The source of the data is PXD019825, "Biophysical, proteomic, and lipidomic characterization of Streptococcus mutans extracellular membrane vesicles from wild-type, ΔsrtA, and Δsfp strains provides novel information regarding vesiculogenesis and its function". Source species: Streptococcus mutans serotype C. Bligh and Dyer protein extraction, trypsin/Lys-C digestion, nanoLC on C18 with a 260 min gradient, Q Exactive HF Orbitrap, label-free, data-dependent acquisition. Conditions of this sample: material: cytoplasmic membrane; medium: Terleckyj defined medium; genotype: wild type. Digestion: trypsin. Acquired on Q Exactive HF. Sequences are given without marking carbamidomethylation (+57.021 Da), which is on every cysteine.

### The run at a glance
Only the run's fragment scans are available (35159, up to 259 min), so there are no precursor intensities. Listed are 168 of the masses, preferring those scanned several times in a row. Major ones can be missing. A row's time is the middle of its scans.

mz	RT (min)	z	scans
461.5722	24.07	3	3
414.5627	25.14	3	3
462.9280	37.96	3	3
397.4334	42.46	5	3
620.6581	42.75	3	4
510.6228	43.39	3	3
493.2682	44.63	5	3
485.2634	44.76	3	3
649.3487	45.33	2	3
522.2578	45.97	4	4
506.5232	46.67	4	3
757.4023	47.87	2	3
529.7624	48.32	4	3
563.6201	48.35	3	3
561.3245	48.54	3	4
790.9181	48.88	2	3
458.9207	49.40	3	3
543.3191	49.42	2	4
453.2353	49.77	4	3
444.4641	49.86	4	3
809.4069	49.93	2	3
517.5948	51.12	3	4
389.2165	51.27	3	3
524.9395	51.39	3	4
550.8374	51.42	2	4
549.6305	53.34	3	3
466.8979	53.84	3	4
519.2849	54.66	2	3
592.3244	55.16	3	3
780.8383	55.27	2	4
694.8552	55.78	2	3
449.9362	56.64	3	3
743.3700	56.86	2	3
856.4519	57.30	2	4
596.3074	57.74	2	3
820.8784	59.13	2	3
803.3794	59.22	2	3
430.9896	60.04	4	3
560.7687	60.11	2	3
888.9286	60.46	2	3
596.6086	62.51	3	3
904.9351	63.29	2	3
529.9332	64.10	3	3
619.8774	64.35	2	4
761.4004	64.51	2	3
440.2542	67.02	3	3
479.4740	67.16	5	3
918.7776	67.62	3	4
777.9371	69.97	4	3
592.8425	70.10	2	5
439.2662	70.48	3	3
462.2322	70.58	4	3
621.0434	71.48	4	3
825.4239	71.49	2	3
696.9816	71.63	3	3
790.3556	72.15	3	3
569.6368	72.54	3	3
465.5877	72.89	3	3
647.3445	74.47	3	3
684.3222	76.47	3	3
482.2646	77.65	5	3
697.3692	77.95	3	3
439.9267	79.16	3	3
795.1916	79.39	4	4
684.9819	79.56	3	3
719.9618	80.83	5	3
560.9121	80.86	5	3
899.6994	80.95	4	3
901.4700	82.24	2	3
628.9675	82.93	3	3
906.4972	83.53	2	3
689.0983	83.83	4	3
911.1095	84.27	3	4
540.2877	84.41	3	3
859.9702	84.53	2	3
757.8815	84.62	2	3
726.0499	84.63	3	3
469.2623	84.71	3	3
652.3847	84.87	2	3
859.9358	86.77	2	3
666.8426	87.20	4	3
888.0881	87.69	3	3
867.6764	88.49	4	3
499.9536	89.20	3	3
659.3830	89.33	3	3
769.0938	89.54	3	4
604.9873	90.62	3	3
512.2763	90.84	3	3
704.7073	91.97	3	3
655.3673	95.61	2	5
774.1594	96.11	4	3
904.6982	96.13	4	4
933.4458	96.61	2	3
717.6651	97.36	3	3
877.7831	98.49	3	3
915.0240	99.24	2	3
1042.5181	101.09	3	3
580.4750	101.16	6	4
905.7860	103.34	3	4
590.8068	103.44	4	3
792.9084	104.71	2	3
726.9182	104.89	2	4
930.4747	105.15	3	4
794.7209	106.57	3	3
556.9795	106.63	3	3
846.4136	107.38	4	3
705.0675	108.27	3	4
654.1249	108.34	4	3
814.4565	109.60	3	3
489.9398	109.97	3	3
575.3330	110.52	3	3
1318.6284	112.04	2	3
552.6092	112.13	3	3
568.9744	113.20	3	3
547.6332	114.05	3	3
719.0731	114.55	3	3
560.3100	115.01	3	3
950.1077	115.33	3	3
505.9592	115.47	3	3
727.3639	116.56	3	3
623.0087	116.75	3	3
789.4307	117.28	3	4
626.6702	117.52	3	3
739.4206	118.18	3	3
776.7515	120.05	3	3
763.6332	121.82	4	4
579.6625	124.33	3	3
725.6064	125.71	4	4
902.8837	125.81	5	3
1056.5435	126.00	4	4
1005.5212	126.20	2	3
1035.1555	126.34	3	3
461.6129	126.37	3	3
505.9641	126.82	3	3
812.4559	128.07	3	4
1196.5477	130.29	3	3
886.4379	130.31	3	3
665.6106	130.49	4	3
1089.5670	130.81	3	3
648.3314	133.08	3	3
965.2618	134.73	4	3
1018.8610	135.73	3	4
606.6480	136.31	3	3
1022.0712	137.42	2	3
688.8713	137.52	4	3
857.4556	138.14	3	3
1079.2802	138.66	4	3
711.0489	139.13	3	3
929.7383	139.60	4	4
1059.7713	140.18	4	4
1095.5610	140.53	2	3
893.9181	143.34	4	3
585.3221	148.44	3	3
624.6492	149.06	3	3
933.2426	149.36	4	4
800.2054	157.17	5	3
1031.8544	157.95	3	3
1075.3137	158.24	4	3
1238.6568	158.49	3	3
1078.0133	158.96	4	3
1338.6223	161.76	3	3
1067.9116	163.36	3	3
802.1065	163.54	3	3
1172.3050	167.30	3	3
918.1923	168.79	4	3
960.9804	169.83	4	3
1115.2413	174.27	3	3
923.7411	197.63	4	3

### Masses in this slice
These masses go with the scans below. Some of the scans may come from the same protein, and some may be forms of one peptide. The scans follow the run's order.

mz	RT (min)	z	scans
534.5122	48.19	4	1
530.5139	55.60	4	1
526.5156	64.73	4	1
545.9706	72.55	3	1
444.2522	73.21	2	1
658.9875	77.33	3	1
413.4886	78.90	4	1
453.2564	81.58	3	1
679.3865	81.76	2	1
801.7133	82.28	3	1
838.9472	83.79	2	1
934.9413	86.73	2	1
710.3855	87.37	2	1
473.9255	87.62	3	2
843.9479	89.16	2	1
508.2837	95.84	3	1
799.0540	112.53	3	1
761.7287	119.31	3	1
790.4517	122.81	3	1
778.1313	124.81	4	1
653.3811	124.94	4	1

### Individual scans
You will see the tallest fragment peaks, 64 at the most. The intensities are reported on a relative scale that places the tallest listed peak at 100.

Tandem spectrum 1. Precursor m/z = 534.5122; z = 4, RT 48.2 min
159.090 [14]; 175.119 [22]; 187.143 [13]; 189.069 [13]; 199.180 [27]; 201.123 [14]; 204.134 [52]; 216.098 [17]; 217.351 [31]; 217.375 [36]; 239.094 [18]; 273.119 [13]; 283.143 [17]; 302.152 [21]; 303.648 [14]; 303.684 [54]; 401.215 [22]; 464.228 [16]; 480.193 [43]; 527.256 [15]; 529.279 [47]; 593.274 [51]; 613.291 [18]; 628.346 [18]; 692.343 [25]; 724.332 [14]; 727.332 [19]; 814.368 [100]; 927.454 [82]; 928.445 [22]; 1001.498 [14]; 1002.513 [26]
Assigned peaks:
- 204.13: y2 +GK
- 527.26: y5 +HAD
- 727.33: y7 +AE
- 814.37: y8 +S
- 927.45: y9 +L
- 464.23: y9++
- 480.19: b4
- 593.27: b5 +L
- 692.34: b6 +V
- 529.28: b5-CH4SO
- 628.35: b6-CH4SO
- 189.07: int GM
- 201.12: int LS
- 216.10: int SQ
- 273.12: int SQG
- 302.15: int GMI
Candidate sequences: {"KM[Oxidation]M[Oxidation]GLVSQGMILSAEHADGK": "90%"}
Source protein: Methionine--tRNA ligase (metS, Q8DSW8)

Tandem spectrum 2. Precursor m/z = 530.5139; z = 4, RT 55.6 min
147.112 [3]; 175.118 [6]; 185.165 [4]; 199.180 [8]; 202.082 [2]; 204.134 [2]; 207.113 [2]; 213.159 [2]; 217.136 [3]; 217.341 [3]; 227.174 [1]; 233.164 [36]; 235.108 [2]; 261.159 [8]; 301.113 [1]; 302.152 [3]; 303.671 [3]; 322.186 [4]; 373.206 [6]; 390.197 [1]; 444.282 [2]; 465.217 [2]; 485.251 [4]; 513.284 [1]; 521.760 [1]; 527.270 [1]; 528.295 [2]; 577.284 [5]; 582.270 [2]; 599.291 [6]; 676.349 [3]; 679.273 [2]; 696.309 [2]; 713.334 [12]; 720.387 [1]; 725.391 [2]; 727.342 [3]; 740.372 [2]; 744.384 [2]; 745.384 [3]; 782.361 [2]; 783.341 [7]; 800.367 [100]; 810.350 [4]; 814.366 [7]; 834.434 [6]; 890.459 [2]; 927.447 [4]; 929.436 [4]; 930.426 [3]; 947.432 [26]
Assigned peaks:
- 147.11: y1 +K
- 204.13: y2 +G
- 390.20: y4 +AD
- 727.34: y7 +AEH
- 814.37: y8 +S
- 927.45: y9 +L
- 577.28: b5
- 676.35: b6 +V
- 713.33: y14-H2O++
- 513.28: b5-CH4SO
- 745.38: b7-H2O
Candidate sequences: {"KMM[Oxidation]GLVSQGMILSAEHADGK": "45%", "KM[Oxidation]MGLVSQGMILSAEHADGK": "40%"}
Same sequence; the site is what is uncertain.
Source protein: Methionine--tRNA ligase (metS, Q8DSW8)
Likely co-fragmented peptide: LFSNNYFR, 2+, precursor 530.76. Ions: y1 175.12, b2 261.16, y2 322.19, y3 485.25, y4 599.29, y6 800.37, y7 947.43

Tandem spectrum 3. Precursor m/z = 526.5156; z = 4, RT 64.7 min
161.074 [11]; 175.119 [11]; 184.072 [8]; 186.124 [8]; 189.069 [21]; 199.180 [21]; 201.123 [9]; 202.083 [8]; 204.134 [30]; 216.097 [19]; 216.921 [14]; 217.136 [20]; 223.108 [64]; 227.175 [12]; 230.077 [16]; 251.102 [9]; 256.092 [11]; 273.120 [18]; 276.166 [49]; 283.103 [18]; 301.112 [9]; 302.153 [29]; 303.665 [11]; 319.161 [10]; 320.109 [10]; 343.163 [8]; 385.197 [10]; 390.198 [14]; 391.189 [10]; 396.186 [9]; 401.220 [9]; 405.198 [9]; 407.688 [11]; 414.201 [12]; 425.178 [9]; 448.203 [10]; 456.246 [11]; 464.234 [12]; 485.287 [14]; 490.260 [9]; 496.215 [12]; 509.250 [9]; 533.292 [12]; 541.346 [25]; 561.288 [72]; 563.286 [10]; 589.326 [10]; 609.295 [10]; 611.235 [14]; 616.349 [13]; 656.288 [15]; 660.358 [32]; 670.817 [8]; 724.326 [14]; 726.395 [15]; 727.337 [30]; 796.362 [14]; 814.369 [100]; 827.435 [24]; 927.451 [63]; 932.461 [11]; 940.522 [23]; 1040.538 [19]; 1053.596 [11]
Against scan 1, the neutral mass is about 31.99 Da lighter. The peaks in common include scan 1's y2, y7, y8, y9 and y9++. Moved by the same mass: scan 1's b4 to 448.20, b5 to 561.29, b6 to 660.36.
Assigned peaks:
- 204.13: y2 +GK
- 319.16: y3 +D
- 390.20: y4 +A
- 727.34: y7 +AEH
- 814.37: y8 +S
- 407.69: y8++
- 927.45: y9 +L
- 464.23: y9++
- 1040.54: y10 +I
- 448.20: b4
- 561.29: b5 +L
- 660.36: b6 +V
- 932.46: b9 +SQG
- 186.12: y2-H2O
- 509.25: y5-H2O
- 796.36: y8-H2O
- 533.29: a5
- 273.12: int SQG
- 302.15: int MGL
- 320.11: int MMG
- 401.22: int MGLV
- 425.18: int SAEH
Candidate sequences: {"KMMGLVSQGMILSAEHADGK": "99%"}
Source protein: Methionine--tRNA ligase (metS, Q8DSW8)

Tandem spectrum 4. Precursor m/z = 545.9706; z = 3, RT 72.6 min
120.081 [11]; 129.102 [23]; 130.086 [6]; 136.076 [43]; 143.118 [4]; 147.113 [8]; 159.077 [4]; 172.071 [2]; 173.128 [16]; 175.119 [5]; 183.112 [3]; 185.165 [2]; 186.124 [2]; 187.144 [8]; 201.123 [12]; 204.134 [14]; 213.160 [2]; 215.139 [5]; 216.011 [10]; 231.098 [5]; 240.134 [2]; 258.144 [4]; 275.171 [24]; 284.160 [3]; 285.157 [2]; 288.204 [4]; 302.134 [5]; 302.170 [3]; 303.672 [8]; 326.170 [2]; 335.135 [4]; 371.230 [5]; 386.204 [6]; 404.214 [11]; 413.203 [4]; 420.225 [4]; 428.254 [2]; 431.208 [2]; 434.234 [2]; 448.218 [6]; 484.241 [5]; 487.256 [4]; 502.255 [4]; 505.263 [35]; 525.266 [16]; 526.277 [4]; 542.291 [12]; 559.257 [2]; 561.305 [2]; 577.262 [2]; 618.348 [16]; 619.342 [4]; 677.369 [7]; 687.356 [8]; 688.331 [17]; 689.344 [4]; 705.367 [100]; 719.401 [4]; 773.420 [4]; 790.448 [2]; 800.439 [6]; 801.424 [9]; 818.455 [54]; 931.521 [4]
Assigned peaks:
- 147.11: y1 +K
- 204.13: y2 +G
- 275.17: y3 +A
- 404.21: y4 +E
- 505.26: y5 +T
- 618.35: y6 +L
- 258.14: b2 +KE
- 371.23: b3 +I
- 428.25: b4 +G
- 542.29: b5 +N
- 705.37: b6 +Y
- 931.52: b8 +LI
- 129.10: y1-H2O
- 130.09: y1-NH3
- 186.12: y2-H2O
- 386.20: y4-H2O
- 487.26: y5-H2O
- 240.13: b2-H2O
- 525.27: b5-NH3
- 687.36: b6-H2O
- 688.33: b6-NH3
- 800.44: b7-H2O
- 801.42: b7-NH3
- 818.46: precursor++
- 172.07: int GN
- 173.13: int IS-CO
- 183.11: int IS-H2O
- 187.14: int LT-CO
- 201.12: int IS
- 215.14: int LT
- 231.10: int TE
- 284.16: int SLT-H2O
- 285.16: int IGN
- 302.13: int TEA
- 302.17: int SLT
- 335.14: int GNY
- 448.22: int IGNY
- 136.08: Imm-Y
Candidate sequences: {"KEIGNYLISLTEAGK": "99%"}
Source protein: Glutamine amidotransferase domain-containing protein (SMU_1228c, Q8DTU5)

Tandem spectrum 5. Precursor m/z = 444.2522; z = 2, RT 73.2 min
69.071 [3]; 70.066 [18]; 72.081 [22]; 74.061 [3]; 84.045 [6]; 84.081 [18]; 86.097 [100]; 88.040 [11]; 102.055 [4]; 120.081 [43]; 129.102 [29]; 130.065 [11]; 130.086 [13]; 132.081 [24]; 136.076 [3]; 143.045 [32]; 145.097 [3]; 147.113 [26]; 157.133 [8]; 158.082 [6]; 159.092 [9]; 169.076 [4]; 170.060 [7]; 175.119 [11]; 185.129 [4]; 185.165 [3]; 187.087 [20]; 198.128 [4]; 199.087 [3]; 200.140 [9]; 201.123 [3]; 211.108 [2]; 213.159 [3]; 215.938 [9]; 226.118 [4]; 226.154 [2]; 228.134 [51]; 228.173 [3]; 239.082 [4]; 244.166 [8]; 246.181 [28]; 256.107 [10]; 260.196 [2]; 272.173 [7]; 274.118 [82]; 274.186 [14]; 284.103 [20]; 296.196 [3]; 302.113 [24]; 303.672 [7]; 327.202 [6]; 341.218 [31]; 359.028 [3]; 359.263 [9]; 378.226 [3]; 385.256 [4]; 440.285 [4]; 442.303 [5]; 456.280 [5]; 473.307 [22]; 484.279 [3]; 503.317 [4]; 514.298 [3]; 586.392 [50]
Assigned peaks:
- 147.11: y1 +K
- 246.18: y2 +V
- 359.26: y3 +I
- 473.31: y4 +N
- 586.39: y5 +I
- 302.11: b2 +DW
- 129.10: y1-H2O
- 130.09: y1-NH3
- 456.28: y4-NH3
- 378.23: y6-NH3++
- 284.10: b2-H2O
- 88.04: a1
- 274.12: a2
- 185.17: int IV-CO
- 200.14: int IN-CO
- 213.16: int IV
- 228.13: int IN
- 327.20: int NIV
- 341.22: int INI
- 440.29: int INIV
- 72.08: Imm-V
- 84.08: Imm-K-NH3
- 86.10: Imm-L/I
- 159.09: Imm-W
Candidate sequences: {"DWINIVK": "99%"}
Source protein: GTP diphosphokinase (IGS65_007020, A0AAX1K114)

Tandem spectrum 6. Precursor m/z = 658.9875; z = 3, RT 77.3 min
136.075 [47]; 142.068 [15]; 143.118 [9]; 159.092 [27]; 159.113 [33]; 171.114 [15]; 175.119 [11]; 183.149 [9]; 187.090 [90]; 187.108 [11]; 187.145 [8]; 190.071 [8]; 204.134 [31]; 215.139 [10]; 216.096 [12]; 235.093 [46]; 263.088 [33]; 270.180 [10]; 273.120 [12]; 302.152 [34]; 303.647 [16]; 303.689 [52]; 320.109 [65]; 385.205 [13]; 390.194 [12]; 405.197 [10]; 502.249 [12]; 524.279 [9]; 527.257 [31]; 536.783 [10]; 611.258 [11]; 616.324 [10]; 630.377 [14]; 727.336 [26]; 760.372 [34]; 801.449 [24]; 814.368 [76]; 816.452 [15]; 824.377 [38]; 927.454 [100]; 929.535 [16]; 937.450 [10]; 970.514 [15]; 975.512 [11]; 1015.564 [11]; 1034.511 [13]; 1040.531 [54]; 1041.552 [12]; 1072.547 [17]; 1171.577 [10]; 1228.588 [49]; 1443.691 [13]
Relative to scan 3, the neutral mass is about 128.09 Da lighter. The peaks in common include that scan's y2, y4, y7, y8, y9 and y10. Moved by the same mass: that scan's b4 to 320.11 (b3 here).
Assigned peaks:
- 204.13: y2 +GK
- 390.19: y4 +AD
- 527.26: y5 +H
- 727.34: y7 +AE
- 814.37: y8 +S
- 927.45: y9 +L
- 1040.53: y10 +I
- 1171.58: y11 +M
- 1228.59: y12 +G
- 1443.69: y14 +SQ
- 263.09: b2 +MM
- 320.11: b3 +G
- 187.11: y2-NH3
- 187.09: y4-NH3++
- 235.09: a2
- 143.12: int GL-CO
- 171.11: int GL
- 216.10: int SQ
- 270.18: int GLV
- 273.12: int SQG
- 302.15: int MGL
Candidate sequences: {"MMGLVSQGMILSAEHADGK": "99%"}
Source protein: Methionine--tRNA ligase (metS, Q8DSW8)

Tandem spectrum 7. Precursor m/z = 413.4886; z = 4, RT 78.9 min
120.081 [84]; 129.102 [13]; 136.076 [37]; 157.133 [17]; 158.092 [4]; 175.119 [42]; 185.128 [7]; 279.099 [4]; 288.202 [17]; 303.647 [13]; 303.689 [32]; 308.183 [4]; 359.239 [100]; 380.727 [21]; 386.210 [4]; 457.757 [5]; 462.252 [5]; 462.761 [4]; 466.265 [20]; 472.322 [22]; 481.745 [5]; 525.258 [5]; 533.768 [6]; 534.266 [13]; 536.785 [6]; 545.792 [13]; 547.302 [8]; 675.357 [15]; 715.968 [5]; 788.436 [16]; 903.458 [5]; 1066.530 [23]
Assigned peaks:
- 175.12: y1 +R
- 288.20: y2 +I
- 359.24: y3 +A
- 472.32: y4 +I
- 547.30: b4
- 675.36: b5 +Q
- 788.44: b6 +I
- 1066.53: b8 +YD
- 533.77: b8++
- 158.09: y1-NH3
- 386.21: b6-NH3++
- 525.26: b8-NH3++
- 157.13: int IA-CO
- 185.13: int IA
- 279.10: int YD
- 120.08: Imm-F
- 136.08: Imm-Y
Candidate sequences: {"KRFDQIYDLIAIR": "99%"}
Source protein: GTP diphosphokinase (IGS65_007020, A0AAX1K114)

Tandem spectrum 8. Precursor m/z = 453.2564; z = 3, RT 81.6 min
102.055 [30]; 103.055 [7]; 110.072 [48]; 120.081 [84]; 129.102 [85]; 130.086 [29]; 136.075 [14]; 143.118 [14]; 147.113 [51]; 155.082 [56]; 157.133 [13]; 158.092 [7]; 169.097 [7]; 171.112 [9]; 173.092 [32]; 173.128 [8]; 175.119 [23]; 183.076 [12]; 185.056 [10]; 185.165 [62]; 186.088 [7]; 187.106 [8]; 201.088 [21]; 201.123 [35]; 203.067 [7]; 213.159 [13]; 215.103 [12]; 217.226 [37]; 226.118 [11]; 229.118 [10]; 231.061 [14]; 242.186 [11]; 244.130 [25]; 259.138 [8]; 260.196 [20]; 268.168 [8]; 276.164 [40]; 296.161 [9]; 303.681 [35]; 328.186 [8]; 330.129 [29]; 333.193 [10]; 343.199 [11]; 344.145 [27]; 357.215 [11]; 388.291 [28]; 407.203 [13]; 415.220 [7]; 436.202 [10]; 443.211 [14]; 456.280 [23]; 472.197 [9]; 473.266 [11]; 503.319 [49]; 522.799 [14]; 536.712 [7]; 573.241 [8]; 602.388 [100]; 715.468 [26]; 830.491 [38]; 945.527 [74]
Assigned peaks:
- 147.11: y1 +K
- 260.20: y2 +I
- 388.29: y3 +K
- 503.32: y4 +D
- 602.39: y5 +V
- 715.47: y6 +I
- 830.49: y7 +D
- 945.53: y8 +D
- 473.27: y8++
- 522.80: y9++ +V
- 201.09: b2 +EA
- 129.10: y1-H2O
- 130.09: y1-NH3
- 242.19: y2-H2O
- 183.08: b2-H2O
- 296.16: b3-H2O
- 102.06: a1
- 173.09: a2
- 328.19: int LVD
- 330.13: int VDD
- 343.20: int VDK
- 344.15: int DDI
- 357.22: int DKI
- 443.21: int LVDD
- 456.28: int IVDK
Candidate sequences: {"EALVDDIVDKIK": "99%"}
Source protein: GTP diphosphokinase (IGS65_007020, A0AAX1K114)

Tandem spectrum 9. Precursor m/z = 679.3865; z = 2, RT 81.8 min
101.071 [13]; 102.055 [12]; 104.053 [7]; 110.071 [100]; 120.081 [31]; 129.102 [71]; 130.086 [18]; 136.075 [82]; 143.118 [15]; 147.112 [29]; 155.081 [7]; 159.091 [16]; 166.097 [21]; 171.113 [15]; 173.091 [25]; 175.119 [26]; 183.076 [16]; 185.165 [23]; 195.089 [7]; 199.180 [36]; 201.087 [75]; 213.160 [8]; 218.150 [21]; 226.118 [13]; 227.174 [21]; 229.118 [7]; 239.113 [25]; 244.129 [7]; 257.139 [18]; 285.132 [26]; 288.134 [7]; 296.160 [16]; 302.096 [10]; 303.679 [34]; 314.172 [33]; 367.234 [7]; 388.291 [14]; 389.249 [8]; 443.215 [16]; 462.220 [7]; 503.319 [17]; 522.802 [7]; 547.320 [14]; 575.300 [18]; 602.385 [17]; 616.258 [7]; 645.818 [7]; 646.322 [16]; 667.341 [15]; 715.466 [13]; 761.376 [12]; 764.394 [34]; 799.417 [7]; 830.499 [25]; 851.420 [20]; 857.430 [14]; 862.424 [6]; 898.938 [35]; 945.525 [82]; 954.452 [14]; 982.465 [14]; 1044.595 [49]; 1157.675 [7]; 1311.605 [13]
Same neutral mass as scan 8, at another charge and at about the same time. Shared peaks include that scan's y1, y3, y4, y5, y6, y7, y8 and y9++.
Assigned peaks:
- 147.11: y1 +K
- 388.29: y3 +KI
- 503.32: y4 +D
- 602.39: y5 +V
- 715.47: y6 +I
- 830.50: y7 +D
- 945.53: y8 +D
- 1044.60: y9 +V
- 522.80: y9++
- 1157.68: y10 +L
- 201.09: b2 +EA
- 314.17: b3 +L
- 129.10: y1-H2O
- 130.09: y1-NH3
- 183.08: b2-H2O
- 296.16: b3-H2O
- 102.06: a1
- 173.09: a2
- 443.22: int LVDD
Candidate sequences: {"EALVDDIVDKIK": "90%"}
Source protein: GTP diphosphokinase (IGS65_007020, A0AAX1K114)
Likely co-fragmented peptide: HFAEMMNNKNEVIYQTWLEDAK, 4+, precursor 678.57. Ions: y2 218.15, b2 285.13, y4 462.22, y5 575.30, b5 616.26, y7 862.42

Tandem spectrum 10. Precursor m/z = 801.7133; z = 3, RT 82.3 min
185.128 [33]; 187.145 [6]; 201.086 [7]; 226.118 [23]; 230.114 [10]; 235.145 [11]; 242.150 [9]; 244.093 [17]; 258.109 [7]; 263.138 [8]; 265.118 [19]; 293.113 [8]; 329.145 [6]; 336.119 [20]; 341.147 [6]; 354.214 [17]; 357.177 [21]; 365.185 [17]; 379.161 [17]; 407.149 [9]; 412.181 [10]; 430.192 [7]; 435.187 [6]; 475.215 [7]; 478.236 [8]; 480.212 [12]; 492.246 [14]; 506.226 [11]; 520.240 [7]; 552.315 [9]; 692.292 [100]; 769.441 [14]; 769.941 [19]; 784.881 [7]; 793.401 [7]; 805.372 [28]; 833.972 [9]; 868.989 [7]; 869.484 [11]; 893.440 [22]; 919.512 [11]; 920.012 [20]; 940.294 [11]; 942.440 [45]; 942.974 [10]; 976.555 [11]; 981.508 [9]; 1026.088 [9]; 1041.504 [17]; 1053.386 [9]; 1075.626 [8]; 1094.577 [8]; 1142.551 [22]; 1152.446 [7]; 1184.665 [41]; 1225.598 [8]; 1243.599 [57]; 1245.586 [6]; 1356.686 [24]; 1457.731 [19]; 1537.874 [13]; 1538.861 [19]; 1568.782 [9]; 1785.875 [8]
Assigned peaks:
- 942.44: y16-H2O++
Candidate sequences: {"AKDANLTGQEVIDICSMYMNK via the M+2 peak": "25%", "EAFTNGKSM[Oxidation]ETIMDSIRMIGR": "5%"}
The evidence is split between these peptides.
Source protein: GTP diphosphokinase (IGS65_007020, A0AAX1K114), if the peptide is right

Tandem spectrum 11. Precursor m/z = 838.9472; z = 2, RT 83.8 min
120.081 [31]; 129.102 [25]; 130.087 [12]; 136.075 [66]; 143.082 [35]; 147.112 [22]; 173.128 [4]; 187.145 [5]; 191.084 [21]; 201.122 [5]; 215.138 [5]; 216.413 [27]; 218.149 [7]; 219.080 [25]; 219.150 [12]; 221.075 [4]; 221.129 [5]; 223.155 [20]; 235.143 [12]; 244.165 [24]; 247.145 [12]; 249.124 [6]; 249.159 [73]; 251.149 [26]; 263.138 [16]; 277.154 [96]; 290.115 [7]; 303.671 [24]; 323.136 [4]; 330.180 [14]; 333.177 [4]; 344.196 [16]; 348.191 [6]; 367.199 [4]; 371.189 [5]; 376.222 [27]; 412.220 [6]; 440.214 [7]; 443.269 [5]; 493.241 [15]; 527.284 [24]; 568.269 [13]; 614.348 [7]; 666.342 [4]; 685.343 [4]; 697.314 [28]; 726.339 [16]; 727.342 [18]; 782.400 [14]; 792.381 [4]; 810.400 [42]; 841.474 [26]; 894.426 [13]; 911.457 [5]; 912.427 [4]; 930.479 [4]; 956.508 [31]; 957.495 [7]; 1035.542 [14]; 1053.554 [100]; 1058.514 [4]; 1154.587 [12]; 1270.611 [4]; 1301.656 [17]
Assigned peaks:
- 147.11: y1 +K
- 244.17: y2 +P
- 614.35: y5 +QEL
- 841.47: y8 +GAV
- 956.51: y9 +N[Deamidated]
- 1053.55: y10 +P
- 527.28: y10++
- 1154.59: y11 +T
- 1301.66: y12 +F
- 782.40: y14++ +YV
- 277.15: b2 +IY
- 376.22: b3 +V
- 129.10: y1-H2O
- 130.09: y1-NH3
- 1035.54: y10-H2O
- 249.16: a2
- 219.15: int VF-CO
- 221.13: int FT-CO
- 235.14: int YV-CO
- 247.15: int VF
- 249.12: int FT
- 263.14: int YV
- 330.18: int VFT-H2O
- 348.19: int VFT
- 371.19: int QEL
- 440.21: int PN[Deamidated]GAV
- 568.27: int PN[Deamidated]GAVQ
- 120.08: Imm-F
- 136.08: Imm-Y
Candidate sequences: {"IYVFTPN[Deamidated]GAVQELPK": "99%"}
Source protein: GTP diphosphokinase (IGS65_007020, A0AAX1K114)

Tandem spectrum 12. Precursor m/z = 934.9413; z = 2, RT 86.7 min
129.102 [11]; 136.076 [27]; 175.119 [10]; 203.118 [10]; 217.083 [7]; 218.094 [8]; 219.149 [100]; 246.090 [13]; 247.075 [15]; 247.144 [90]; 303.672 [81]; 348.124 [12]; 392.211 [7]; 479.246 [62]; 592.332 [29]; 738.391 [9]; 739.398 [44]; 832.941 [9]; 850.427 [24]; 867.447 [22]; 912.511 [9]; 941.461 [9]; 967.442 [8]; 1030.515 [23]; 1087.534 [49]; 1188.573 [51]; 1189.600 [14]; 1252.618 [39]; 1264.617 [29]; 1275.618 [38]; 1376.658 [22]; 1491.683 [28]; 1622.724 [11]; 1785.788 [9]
Assigned peaks:
- 175.12: y1 +R
- 739.40: y6
- 867.45: y7 +Q
- 850.43: y7-NH3
- 136.08: Imm-Y
Candidate sequences: {"VEYKSHEEQLAENHR": "55%"}
Source protein: GTP diphosphokinase (IGS65_007020, A0AAX1K114), if the peptide is right

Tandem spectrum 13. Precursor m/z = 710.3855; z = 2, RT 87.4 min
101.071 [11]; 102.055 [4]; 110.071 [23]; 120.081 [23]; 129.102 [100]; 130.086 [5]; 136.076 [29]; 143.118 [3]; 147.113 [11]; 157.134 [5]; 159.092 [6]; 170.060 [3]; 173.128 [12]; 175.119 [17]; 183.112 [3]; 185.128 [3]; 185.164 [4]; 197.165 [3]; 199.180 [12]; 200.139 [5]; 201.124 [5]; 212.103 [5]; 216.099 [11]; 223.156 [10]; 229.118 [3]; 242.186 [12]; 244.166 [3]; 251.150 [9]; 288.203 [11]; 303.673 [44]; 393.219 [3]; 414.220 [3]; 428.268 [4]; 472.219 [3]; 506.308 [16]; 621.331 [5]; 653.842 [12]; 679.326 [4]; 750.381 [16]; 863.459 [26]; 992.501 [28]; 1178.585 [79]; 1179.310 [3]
Assigned peaks:
- 175.12: y1 +R
- 393.22: y3 +AF
- 506.31: y4 +L
- 621.33: y5 +D
- 750.38: y6 +E
- 863.46: y7 +L
- 992.50: y8 +E
- 1178.59: y9 +W
- 653.84: y10++ +K
- 242.19: b2 +IK
- 428.27: b3 +W
- 157.13: int LA-CO
- 185.13: int LA
- 201.12: int DL-CO
- 229.12: int DL
- 102.06: Imm-E
- 120.08: Imm-F
- 159.09: Imm-W
Candidate sequences: {"IKWELEDLAFR": "99%"}
Source protein: GTP diphosphokinase (IGS65_007020, A0AAX1K114)

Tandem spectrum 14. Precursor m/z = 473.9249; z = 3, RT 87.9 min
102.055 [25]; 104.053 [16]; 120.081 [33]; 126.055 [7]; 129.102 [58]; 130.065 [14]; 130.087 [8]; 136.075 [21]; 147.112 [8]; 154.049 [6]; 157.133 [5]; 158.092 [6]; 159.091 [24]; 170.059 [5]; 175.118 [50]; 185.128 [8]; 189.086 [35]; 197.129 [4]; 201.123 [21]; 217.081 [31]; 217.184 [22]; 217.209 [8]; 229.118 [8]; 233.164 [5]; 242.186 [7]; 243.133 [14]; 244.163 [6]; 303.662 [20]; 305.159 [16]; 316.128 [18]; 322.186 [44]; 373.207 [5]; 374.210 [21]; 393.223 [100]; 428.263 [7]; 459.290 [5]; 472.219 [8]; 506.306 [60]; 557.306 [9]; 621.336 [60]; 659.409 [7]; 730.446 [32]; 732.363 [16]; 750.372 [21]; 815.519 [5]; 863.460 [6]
Same neutral mass as scan 13, at another charge. The peaks in common include that scan's b2, b3, y1, y3, y4, y5, y6 and y7.
Assigned peaks:
- 175.12: y1 +R
- 322.19: y2 +F
- 393.22: y3 +A
- 506.31: y4 +L
- 621.34: y5 +D
- 750.37: y6 +E
- 863.46: y7 +L
- 242.19: b2 +IK
- 428.26: b3 +W
- 557.31: b4 +E
- 158.09: y1-NH3
- 305.16: y2-NH3
- 732.36: y6-H2O
- 157.13: int LA-CO
- 185.13: int LA
- 201.12: int DL-CO
- 229.12: int DL
- 243.13: int EL
- 316.13: int WE
- 102.06: Imm-E
- 120.08: Imm-F
- 159.09: Imm-W
Candidate sequences: {"IKWELEDLAFR": "98%"}
Source protein: GTP diphosphokinase (IGS65_007020, A0AAX1K114)

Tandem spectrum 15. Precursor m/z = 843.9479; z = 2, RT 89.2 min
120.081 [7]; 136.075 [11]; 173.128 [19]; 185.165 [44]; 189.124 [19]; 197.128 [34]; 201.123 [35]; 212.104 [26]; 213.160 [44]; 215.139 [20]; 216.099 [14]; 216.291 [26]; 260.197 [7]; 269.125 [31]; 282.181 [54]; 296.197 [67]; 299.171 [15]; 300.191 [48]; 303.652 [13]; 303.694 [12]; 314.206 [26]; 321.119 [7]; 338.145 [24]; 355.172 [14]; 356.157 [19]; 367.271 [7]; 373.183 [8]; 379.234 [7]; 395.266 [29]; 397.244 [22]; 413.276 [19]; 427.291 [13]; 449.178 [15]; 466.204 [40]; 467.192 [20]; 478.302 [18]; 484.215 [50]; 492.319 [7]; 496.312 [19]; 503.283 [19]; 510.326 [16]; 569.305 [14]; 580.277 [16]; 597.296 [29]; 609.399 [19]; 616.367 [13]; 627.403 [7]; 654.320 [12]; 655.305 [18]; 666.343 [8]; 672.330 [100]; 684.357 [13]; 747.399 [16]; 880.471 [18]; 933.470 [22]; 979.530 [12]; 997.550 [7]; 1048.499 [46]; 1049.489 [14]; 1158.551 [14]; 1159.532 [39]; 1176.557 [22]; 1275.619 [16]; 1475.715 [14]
Assigned peaks:
- 189.12: y2 +IG
- 672.33: y7
- 215.14: b2 +LT
- 314.21: b3 +V
- 427.29: b4 +L
- 627.40: b6 +TV
- 299.17: y3-H2O
- 654.32: y7-H2O
- 655.31: y7-NH3
- 197.13: b2-H2O
- 296.20: b3-H2O
- 510.33: b5-H2O
- 609.40: b6-H2O
- 997.55: b10-H2O
- 269.13: int PNG
- 356.16: int PNGS
- 413.28: int VLTV
- 484.22: int PNGSQ
- 597.30: int PNGSQI
Candidate sequences: {"LTVLTVDSSVPNGSQIG": "90%"}
Source protein: Methionine--tRNA ligase (metS, Q8DSW8)

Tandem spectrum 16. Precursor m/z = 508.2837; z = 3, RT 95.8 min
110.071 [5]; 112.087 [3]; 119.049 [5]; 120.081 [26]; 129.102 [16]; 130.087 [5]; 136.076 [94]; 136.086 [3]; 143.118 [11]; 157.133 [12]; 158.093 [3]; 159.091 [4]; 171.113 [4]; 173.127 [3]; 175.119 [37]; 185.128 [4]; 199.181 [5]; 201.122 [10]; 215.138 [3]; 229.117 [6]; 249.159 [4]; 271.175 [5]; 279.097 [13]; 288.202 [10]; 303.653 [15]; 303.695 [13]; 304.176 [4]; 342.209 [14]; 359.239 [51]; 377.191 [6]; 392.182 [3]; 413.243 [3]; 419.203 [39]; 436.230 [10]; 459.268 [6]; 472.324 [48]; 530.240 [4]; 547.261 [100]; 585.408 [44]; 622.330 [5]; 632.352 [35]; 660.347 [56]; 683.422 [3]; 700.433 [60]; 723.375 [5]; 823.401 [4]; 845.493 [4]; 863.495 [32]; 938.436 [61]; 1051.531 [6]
Against scan 7, the neutral mass is about 128.10 Da lighter. Recurring here: scan 7's y1, y2, y3 and y4. Moved by the same mass: that scan's b4 to 419.20 (b3 here), b5 to 547.26 (b4 here), b6 to 660.35 (b5 here), b8 to 938.44 (b7 here).
Assigned peaks:
- 175.12: y1 +R
- 288.20: y2 +I
- 359.24: y3 +A
- 472.32: y4 +I
- 585.41: y5 +L
- 700.43: y6 +D
- 863.50: y7 +Y
- 304.18: b2 +RF
- 419.20: b3 +D
- 547.26: b4 +Q
- 660.35: b5 +I
- 823.40: b6 +Y
- 938.44: b7 +D
- 158.09: y1-NH3
- 271.18: y2-NH3
- 342.21: y3-NH3
- 845.49: y7-H2O
- 530.24: b4-NH3
- 632.35: a5
- 157.13: int IA-CO
- 185.13: int IA
- 201.12: int DL-CO
- 229.12: int DL
- 279.10: int YD
- 392.18: int IYD
- 112.09: Imm-R-NH3
- 120.08: Imm-F
- 136.08: Imm-Y
Candidate sequences: {"RFDQIYDLIAIR": "99%"}
Source protein: GTP diphosphokinase (IGS65_007020, A0AAX1K114)

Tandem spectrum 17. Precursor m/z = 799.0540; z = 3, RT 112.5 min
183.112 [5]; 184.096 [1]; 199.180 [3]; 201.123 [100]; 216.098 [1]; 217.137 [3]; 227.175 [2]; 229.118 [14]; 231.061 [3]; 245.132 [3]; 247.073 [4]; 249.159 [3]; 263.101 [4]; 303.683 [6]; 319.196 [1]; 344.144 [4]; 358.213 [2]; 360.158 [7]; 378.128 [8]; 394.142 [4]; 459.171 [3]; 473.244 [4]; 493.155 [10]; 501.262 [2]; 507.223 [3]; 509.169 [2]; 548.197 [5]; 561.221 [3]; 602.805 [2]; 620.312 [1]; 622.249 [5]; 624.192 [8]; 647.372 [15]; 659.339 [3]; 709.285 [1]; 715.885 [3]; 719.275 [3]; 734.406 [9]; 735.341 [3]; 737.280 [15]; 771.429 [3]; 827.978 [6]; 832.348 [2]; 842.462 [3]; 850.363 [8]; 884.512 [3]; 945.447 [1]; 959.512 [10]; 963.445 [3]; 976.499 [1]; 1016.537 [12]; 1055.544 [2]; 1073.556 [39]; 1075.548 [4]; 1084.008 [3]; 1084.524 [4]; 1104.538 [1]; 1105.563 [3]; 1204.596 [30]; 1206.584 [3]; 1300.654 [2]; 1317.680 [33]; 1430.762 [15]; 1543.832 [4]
Assigned peaks:
- 647.37: y6
- 734.41: y7 +S
- 959.51: y9 +PQ
- 1016.54: y10 +G
- 1073.56: y11 +G
- 1204.60: y12 +M
- 602.81: y12++
- 1317.68: y13 +L
- 659.34: y13++
- 1430.76: y14 +I
- 715.89: y14++
- 229.12: b2 +DI
- 344.14: b3 +D
- 459.17: b4 +D
- 1055.54: y11-H2O
- 1300.65: y13-NH3
- 201.12: a2
- 199.18: int LI-CO
- 216.10: int QS
- 217.14: int ML-CO
- 227.18: int LI
- 231.06: int DD
- 245.13: int ML
- 247.07: int DM
- 263.10: int DF
- 358.21: int MLI
- 360.16: int DML
- 378.13: int DDF
- 394.14: int FDM
- 473.24: int DMLI
- 493.16: int DDFD
- 501.26: int PSSTK
- 507.22: int FDML
- 509.17: int DFDM
Candidate sequences: {"DIDDFDMLILMGGPQSPSSTKK": "99%"}
Source protein: Glutamine amidotransferase domain-containing protein (SMU_1228c, Q8DTU5)

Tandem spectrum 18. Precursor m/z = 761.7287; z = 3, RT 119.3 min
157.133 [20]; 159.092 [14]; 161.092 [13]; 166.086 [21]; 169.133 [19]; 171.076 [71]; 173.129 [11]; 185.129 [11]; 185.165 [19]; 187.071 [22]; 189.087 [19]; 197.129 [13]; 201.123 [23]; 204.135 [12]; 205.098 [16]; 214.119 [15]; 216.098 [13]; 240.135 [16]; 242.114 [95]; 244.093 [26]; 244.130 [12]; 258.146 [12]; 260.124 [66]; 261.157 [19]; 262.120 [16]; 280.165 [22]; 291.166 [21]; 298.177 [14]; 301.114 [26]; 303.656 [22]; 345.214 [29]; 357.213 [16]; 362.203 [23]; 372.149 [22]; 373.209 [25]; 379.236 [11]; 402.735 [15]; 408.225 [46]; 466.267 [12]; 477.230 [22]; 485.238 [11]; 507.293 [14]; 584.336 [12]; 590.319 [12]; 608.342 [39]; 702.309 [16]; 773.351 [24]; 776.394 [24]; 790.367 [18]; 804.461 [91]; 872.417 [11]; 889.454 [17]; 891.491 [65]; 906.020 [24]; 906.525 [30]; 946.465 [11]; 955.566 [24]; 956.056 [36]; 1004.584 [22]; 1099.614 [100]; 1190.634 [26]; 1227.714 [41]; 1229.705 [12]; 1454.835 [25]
Assigned peaks:
- 261.16: y2 +NK
- 408.23: y3 +F
- 507.29: y4 +V
- 608.34: y5 +T
- 804.46: y7 +PV
- 402.74: y7++
- 891.49: y8 +S
- 1004.58: y9 +L
- 1190.63: y11 +GE
- 244.09: b2 +NE
- 301.11: b3 +G
- 372.15: b4 +A
- 485.24: b5 +L
- 790.37: b8 +YAA
- 889.45: b9 +V
- 946.47: b10 +G
- 244.13: y2-NH3
- 702.31: b7-NH3
- 773.35: b8-NH3
- 872.42: b9-NH3
- 216.10: a2
- 262.12: int GFG
- 280.17: int LSP-H2O
- 298.18: int LSP
Candidate sequences: {"NEGALYAAVGFGELSPVTVFNK": "99%"}
Source protein: GTP diphosphokinase (IGS65_007020, A0AAX1K114)
Likely co-fragmented peptide: TSAIVGSLVNIKPLLWLDASGK, 3+, precursor 761.44. Ions: b2 189.09, y2 204.14, b3 260.12, y3 291.17, y4 362.20, b4 373.21, y5 477.23, y6 590.32, y7 776.39, y10 1099.61, y11 1227.71, y13 1454.84

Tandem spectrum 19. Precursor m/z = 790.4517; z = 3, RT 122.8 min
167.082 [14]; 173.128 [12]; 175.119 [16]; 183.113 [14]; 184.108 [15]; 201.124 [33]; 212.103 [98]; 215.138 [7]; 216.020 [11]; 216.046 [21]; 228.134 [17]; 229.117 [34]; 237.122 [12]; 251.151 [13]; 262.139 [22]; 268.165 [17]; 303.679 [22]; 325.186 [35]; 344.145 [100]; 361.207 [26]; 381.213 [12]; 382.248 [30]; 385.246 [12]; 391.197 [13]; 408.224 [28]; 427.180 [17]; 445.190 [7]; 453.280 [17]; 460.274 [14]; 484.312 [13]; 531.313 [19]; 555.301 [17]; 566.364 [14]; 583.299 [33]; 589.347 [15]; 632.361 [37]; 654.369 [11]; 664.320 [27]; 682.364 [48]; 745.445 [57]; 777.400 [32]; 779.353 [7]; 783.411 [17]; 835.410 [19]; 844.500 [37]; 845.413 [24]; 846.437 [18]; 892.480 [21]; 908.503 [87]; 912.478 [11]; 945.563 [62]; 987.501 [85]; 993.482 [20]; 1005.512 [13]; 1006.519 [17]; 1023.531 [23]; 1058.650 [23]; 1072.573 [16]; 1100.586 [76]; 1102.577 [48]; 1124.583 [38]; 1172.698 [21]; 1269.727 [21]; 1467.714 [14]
Assigned peaks:
- 262.14: y2 +DK
- 361.21: y3 +V
- 460.27: y4 +V
- 531.31: y5 +A
- 632.36: y6 +T
- 745.45: y7 +L
- 844.50: y8 +V
- 945.56: y9 +T
- 1058.65: y10 +L
- 1172.70: y11 +N
- 1269.73: y12 +P
- 583.30: b5
- 682.36: b6 +V
- 783.41: b7 +T
- 987.50: b9 +FG
- 1100.59: b10 +I
- 912.48: b8-H2O
- 555.30: a5
- 654.37: a6
- 268.17: int GIP
- 325.19: int IPN
- 385.25: int VLTA
Candidate sequences: {"FANIHVTFGIPNLTVLTAVVDK": "90%"}
Source protein: GTP diphosphokinase (IGS65_007020, A0AAX1K114)

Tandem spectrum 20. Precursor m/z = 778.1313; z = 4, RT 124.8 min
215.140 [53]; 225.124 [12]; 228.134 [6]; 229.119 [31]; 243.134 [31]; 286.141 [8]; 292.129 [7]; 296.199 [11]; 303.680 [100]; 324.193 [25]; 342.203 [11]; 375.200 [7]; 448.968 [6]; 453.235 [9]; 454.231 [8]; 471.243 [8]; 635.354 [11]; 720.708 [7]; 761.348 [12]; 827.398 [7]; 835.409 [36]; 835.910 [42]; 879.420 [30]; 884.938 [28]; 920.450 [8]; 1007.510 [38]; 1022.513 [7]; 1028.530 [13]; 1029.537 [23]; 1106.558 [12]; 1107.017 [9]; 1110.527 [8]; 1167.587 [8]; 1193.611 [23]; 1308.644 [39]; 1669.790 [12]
Assigned peaks:
- 375.20: y3 +AER
- 635.35: y5 +IF
- 879.42: y7 +ED
- 1007.51: y8 +K
- 1193.61: y10 +SV
- 1308.64: y11 +D
- 1669.79: y14 +DFV
- 835.41: y14++
- 884.94: y15++ +V
- 920.45: y16++ +A
- 243.13: b2 +EL
- 342.20: b3 +V
- 471.24: b4 +E
- 827.40: b7 +LQD
- 225.12: b2-H2O
- 324.19: b3-H2O
- 453.24: b4-H2O
- 215.14: a2
- 229.12: int VE
- 286.14: int AVD
- 835.91: y14++ iso1
Candidate sequences: {"ELVELQDASNGNAVDFVDSVKEDIFAER": "90%"}
Source protein: GTP diphosphokinase (IGS65_007020, A0AAX1K114)

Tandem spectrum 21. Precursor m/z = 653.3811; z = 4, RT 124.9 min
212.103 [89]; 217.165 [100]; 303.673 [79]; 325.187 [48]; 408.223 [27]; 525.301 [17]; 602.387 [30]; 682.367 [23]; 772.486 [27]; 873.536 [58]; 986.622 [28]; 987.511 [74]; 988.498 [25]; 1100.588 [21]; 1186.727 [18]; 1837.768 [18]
Compared with scan 19, the neutral mass is about 241.16 Da heavier. Shared peaks include scan 19's b6, b9 and b10. Moved by the same mass: that scan's y5 to 772.49 (y7 here), y6 to 873.54 (y8 here), y7 to 986.62 (y9 here), y9 to 1186.73 (y11 here).
Assigned peaks:
- 602.39: y5
- 772.49: y7 +AV
- 873.54: y8 +T
- 986.62: y9 +L
- 1186.73: y11 +TV
- 682.37: b6
- 987.51: b9 +TFG
- 1100.59: b10 +I
- 212.10: int PN
- 325.19: int IPN
- 525.30: int PNLTV
Candidate sequences: {"FANIHVTFGIPNLTVLTAVVDKIK": "90%"}
Source protein: GTP diphosphokinase (IGS65_007020, A0AAX1K114)

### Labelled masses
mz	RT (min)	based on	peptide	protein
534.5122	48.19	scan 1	KM[Oxidation]M[Oxidation]GLVSQGMILSAEHADGK	metS
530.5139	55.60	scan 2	KMM[Oxidation]GLVSQGMILSAEHADGK (site uncertain)	metS
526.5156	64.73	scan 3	KMMGLVSQGMILSAEHADGK	metS
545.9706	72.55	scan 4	KEIGNYLISLTEAGK	Glutamine amidotransferase domain-containing protein (Q8DTU5)
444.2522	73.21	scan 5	DWINIVK	GTP diphosphokinase (A0AAX1K114)
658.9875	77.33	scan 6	MMGLVSQGMILSAEHADGK	metS
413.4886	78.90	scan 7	KRFDQIYDLIAIR	GTP diphosphokinase (A0AAX1K114)
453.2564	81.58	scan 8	EALVDDIVDKIK	GTP diphosphokinase (A0AAX1K114)
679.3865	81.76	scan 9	EALVDDIVDKIK	GTP diphosphokinase (A0AAX1K114)
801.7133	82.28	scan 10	AKDANLTGQEVIDICSMYMNK via the M+2 peak (only a guess)	GTP diphosphokinase (A0AAX1K114), if the peptide is right
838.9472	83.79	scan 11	IYVFTPN[Deamidated]GAVQELPK	GTP diphosphokinase (A0AAX1K114)
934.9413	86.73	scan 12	VEYKSHEEQLAENHR (uncertain)	GTP diphosphokinase (A0AAX1K114), if the peptide is right
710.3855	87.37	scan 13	IKWELEDLAFR	GTP diphosphokinase (A0AAX1K114)
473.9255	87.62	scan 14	IKWELEDLAFR	GTP diphosphokinase (A0AAX1K114)
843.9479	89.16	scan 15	LTVLTVDSSVPNGSQIG	metS
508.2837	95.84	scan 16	RFDQIYDLIAIR	GTP diphosphokinase (A0AAX1K114)
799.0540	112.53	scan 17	DIDDFDMLILMGGPQSPSSTKK	Glutamine amidotransferase domain-containing protein (Q8DTU5)
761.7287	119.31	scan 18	NEGALYAAVGFGELSPVTVFNK	GTP diphosphokinase (A0AAX1K114)
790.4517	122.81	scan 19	FANIHVTFGIPNLTVLTAVVDK	GTP diphosphokinase (A0AAX1K114)
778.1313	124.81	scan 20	ELVELQDASNGNAVDFVDSVKEDIFAER	GTP diphosphokinase (A0AAX1K114)
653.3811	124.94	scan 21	FANIHVTFGIPNLTVLTAVVDKIK	GTP diphosphokinase (A0AAX1K114)

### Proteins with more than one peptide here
- Scans 1, 2, 3, 6 and 15: 3 peptides of Methionine--tRNA ligase (metS, Q8DSW8). These scans cover residues 633-669 of its 669 residues.
- Scans 4 and 17: 2 peptides of Glutamine amidotransferase domain-containing protein (SMU_1228c, Q8DTU5). These scans cover residues 42-63 and 111-125 of its 236 residues.
- Scans 5, 7, 8, 9, 11, 13, 14, 16, 18, 19, 20 and 21: 10 peptides of GTP diphosphokinase (IGS65_007020, A0AAX1K114). These scans cover residues 183-193, 215-226, 257-269, 367-409, 464-470, 529-550 and 704-727 of its 740 residues. Scans 10 and 12 may belong here too.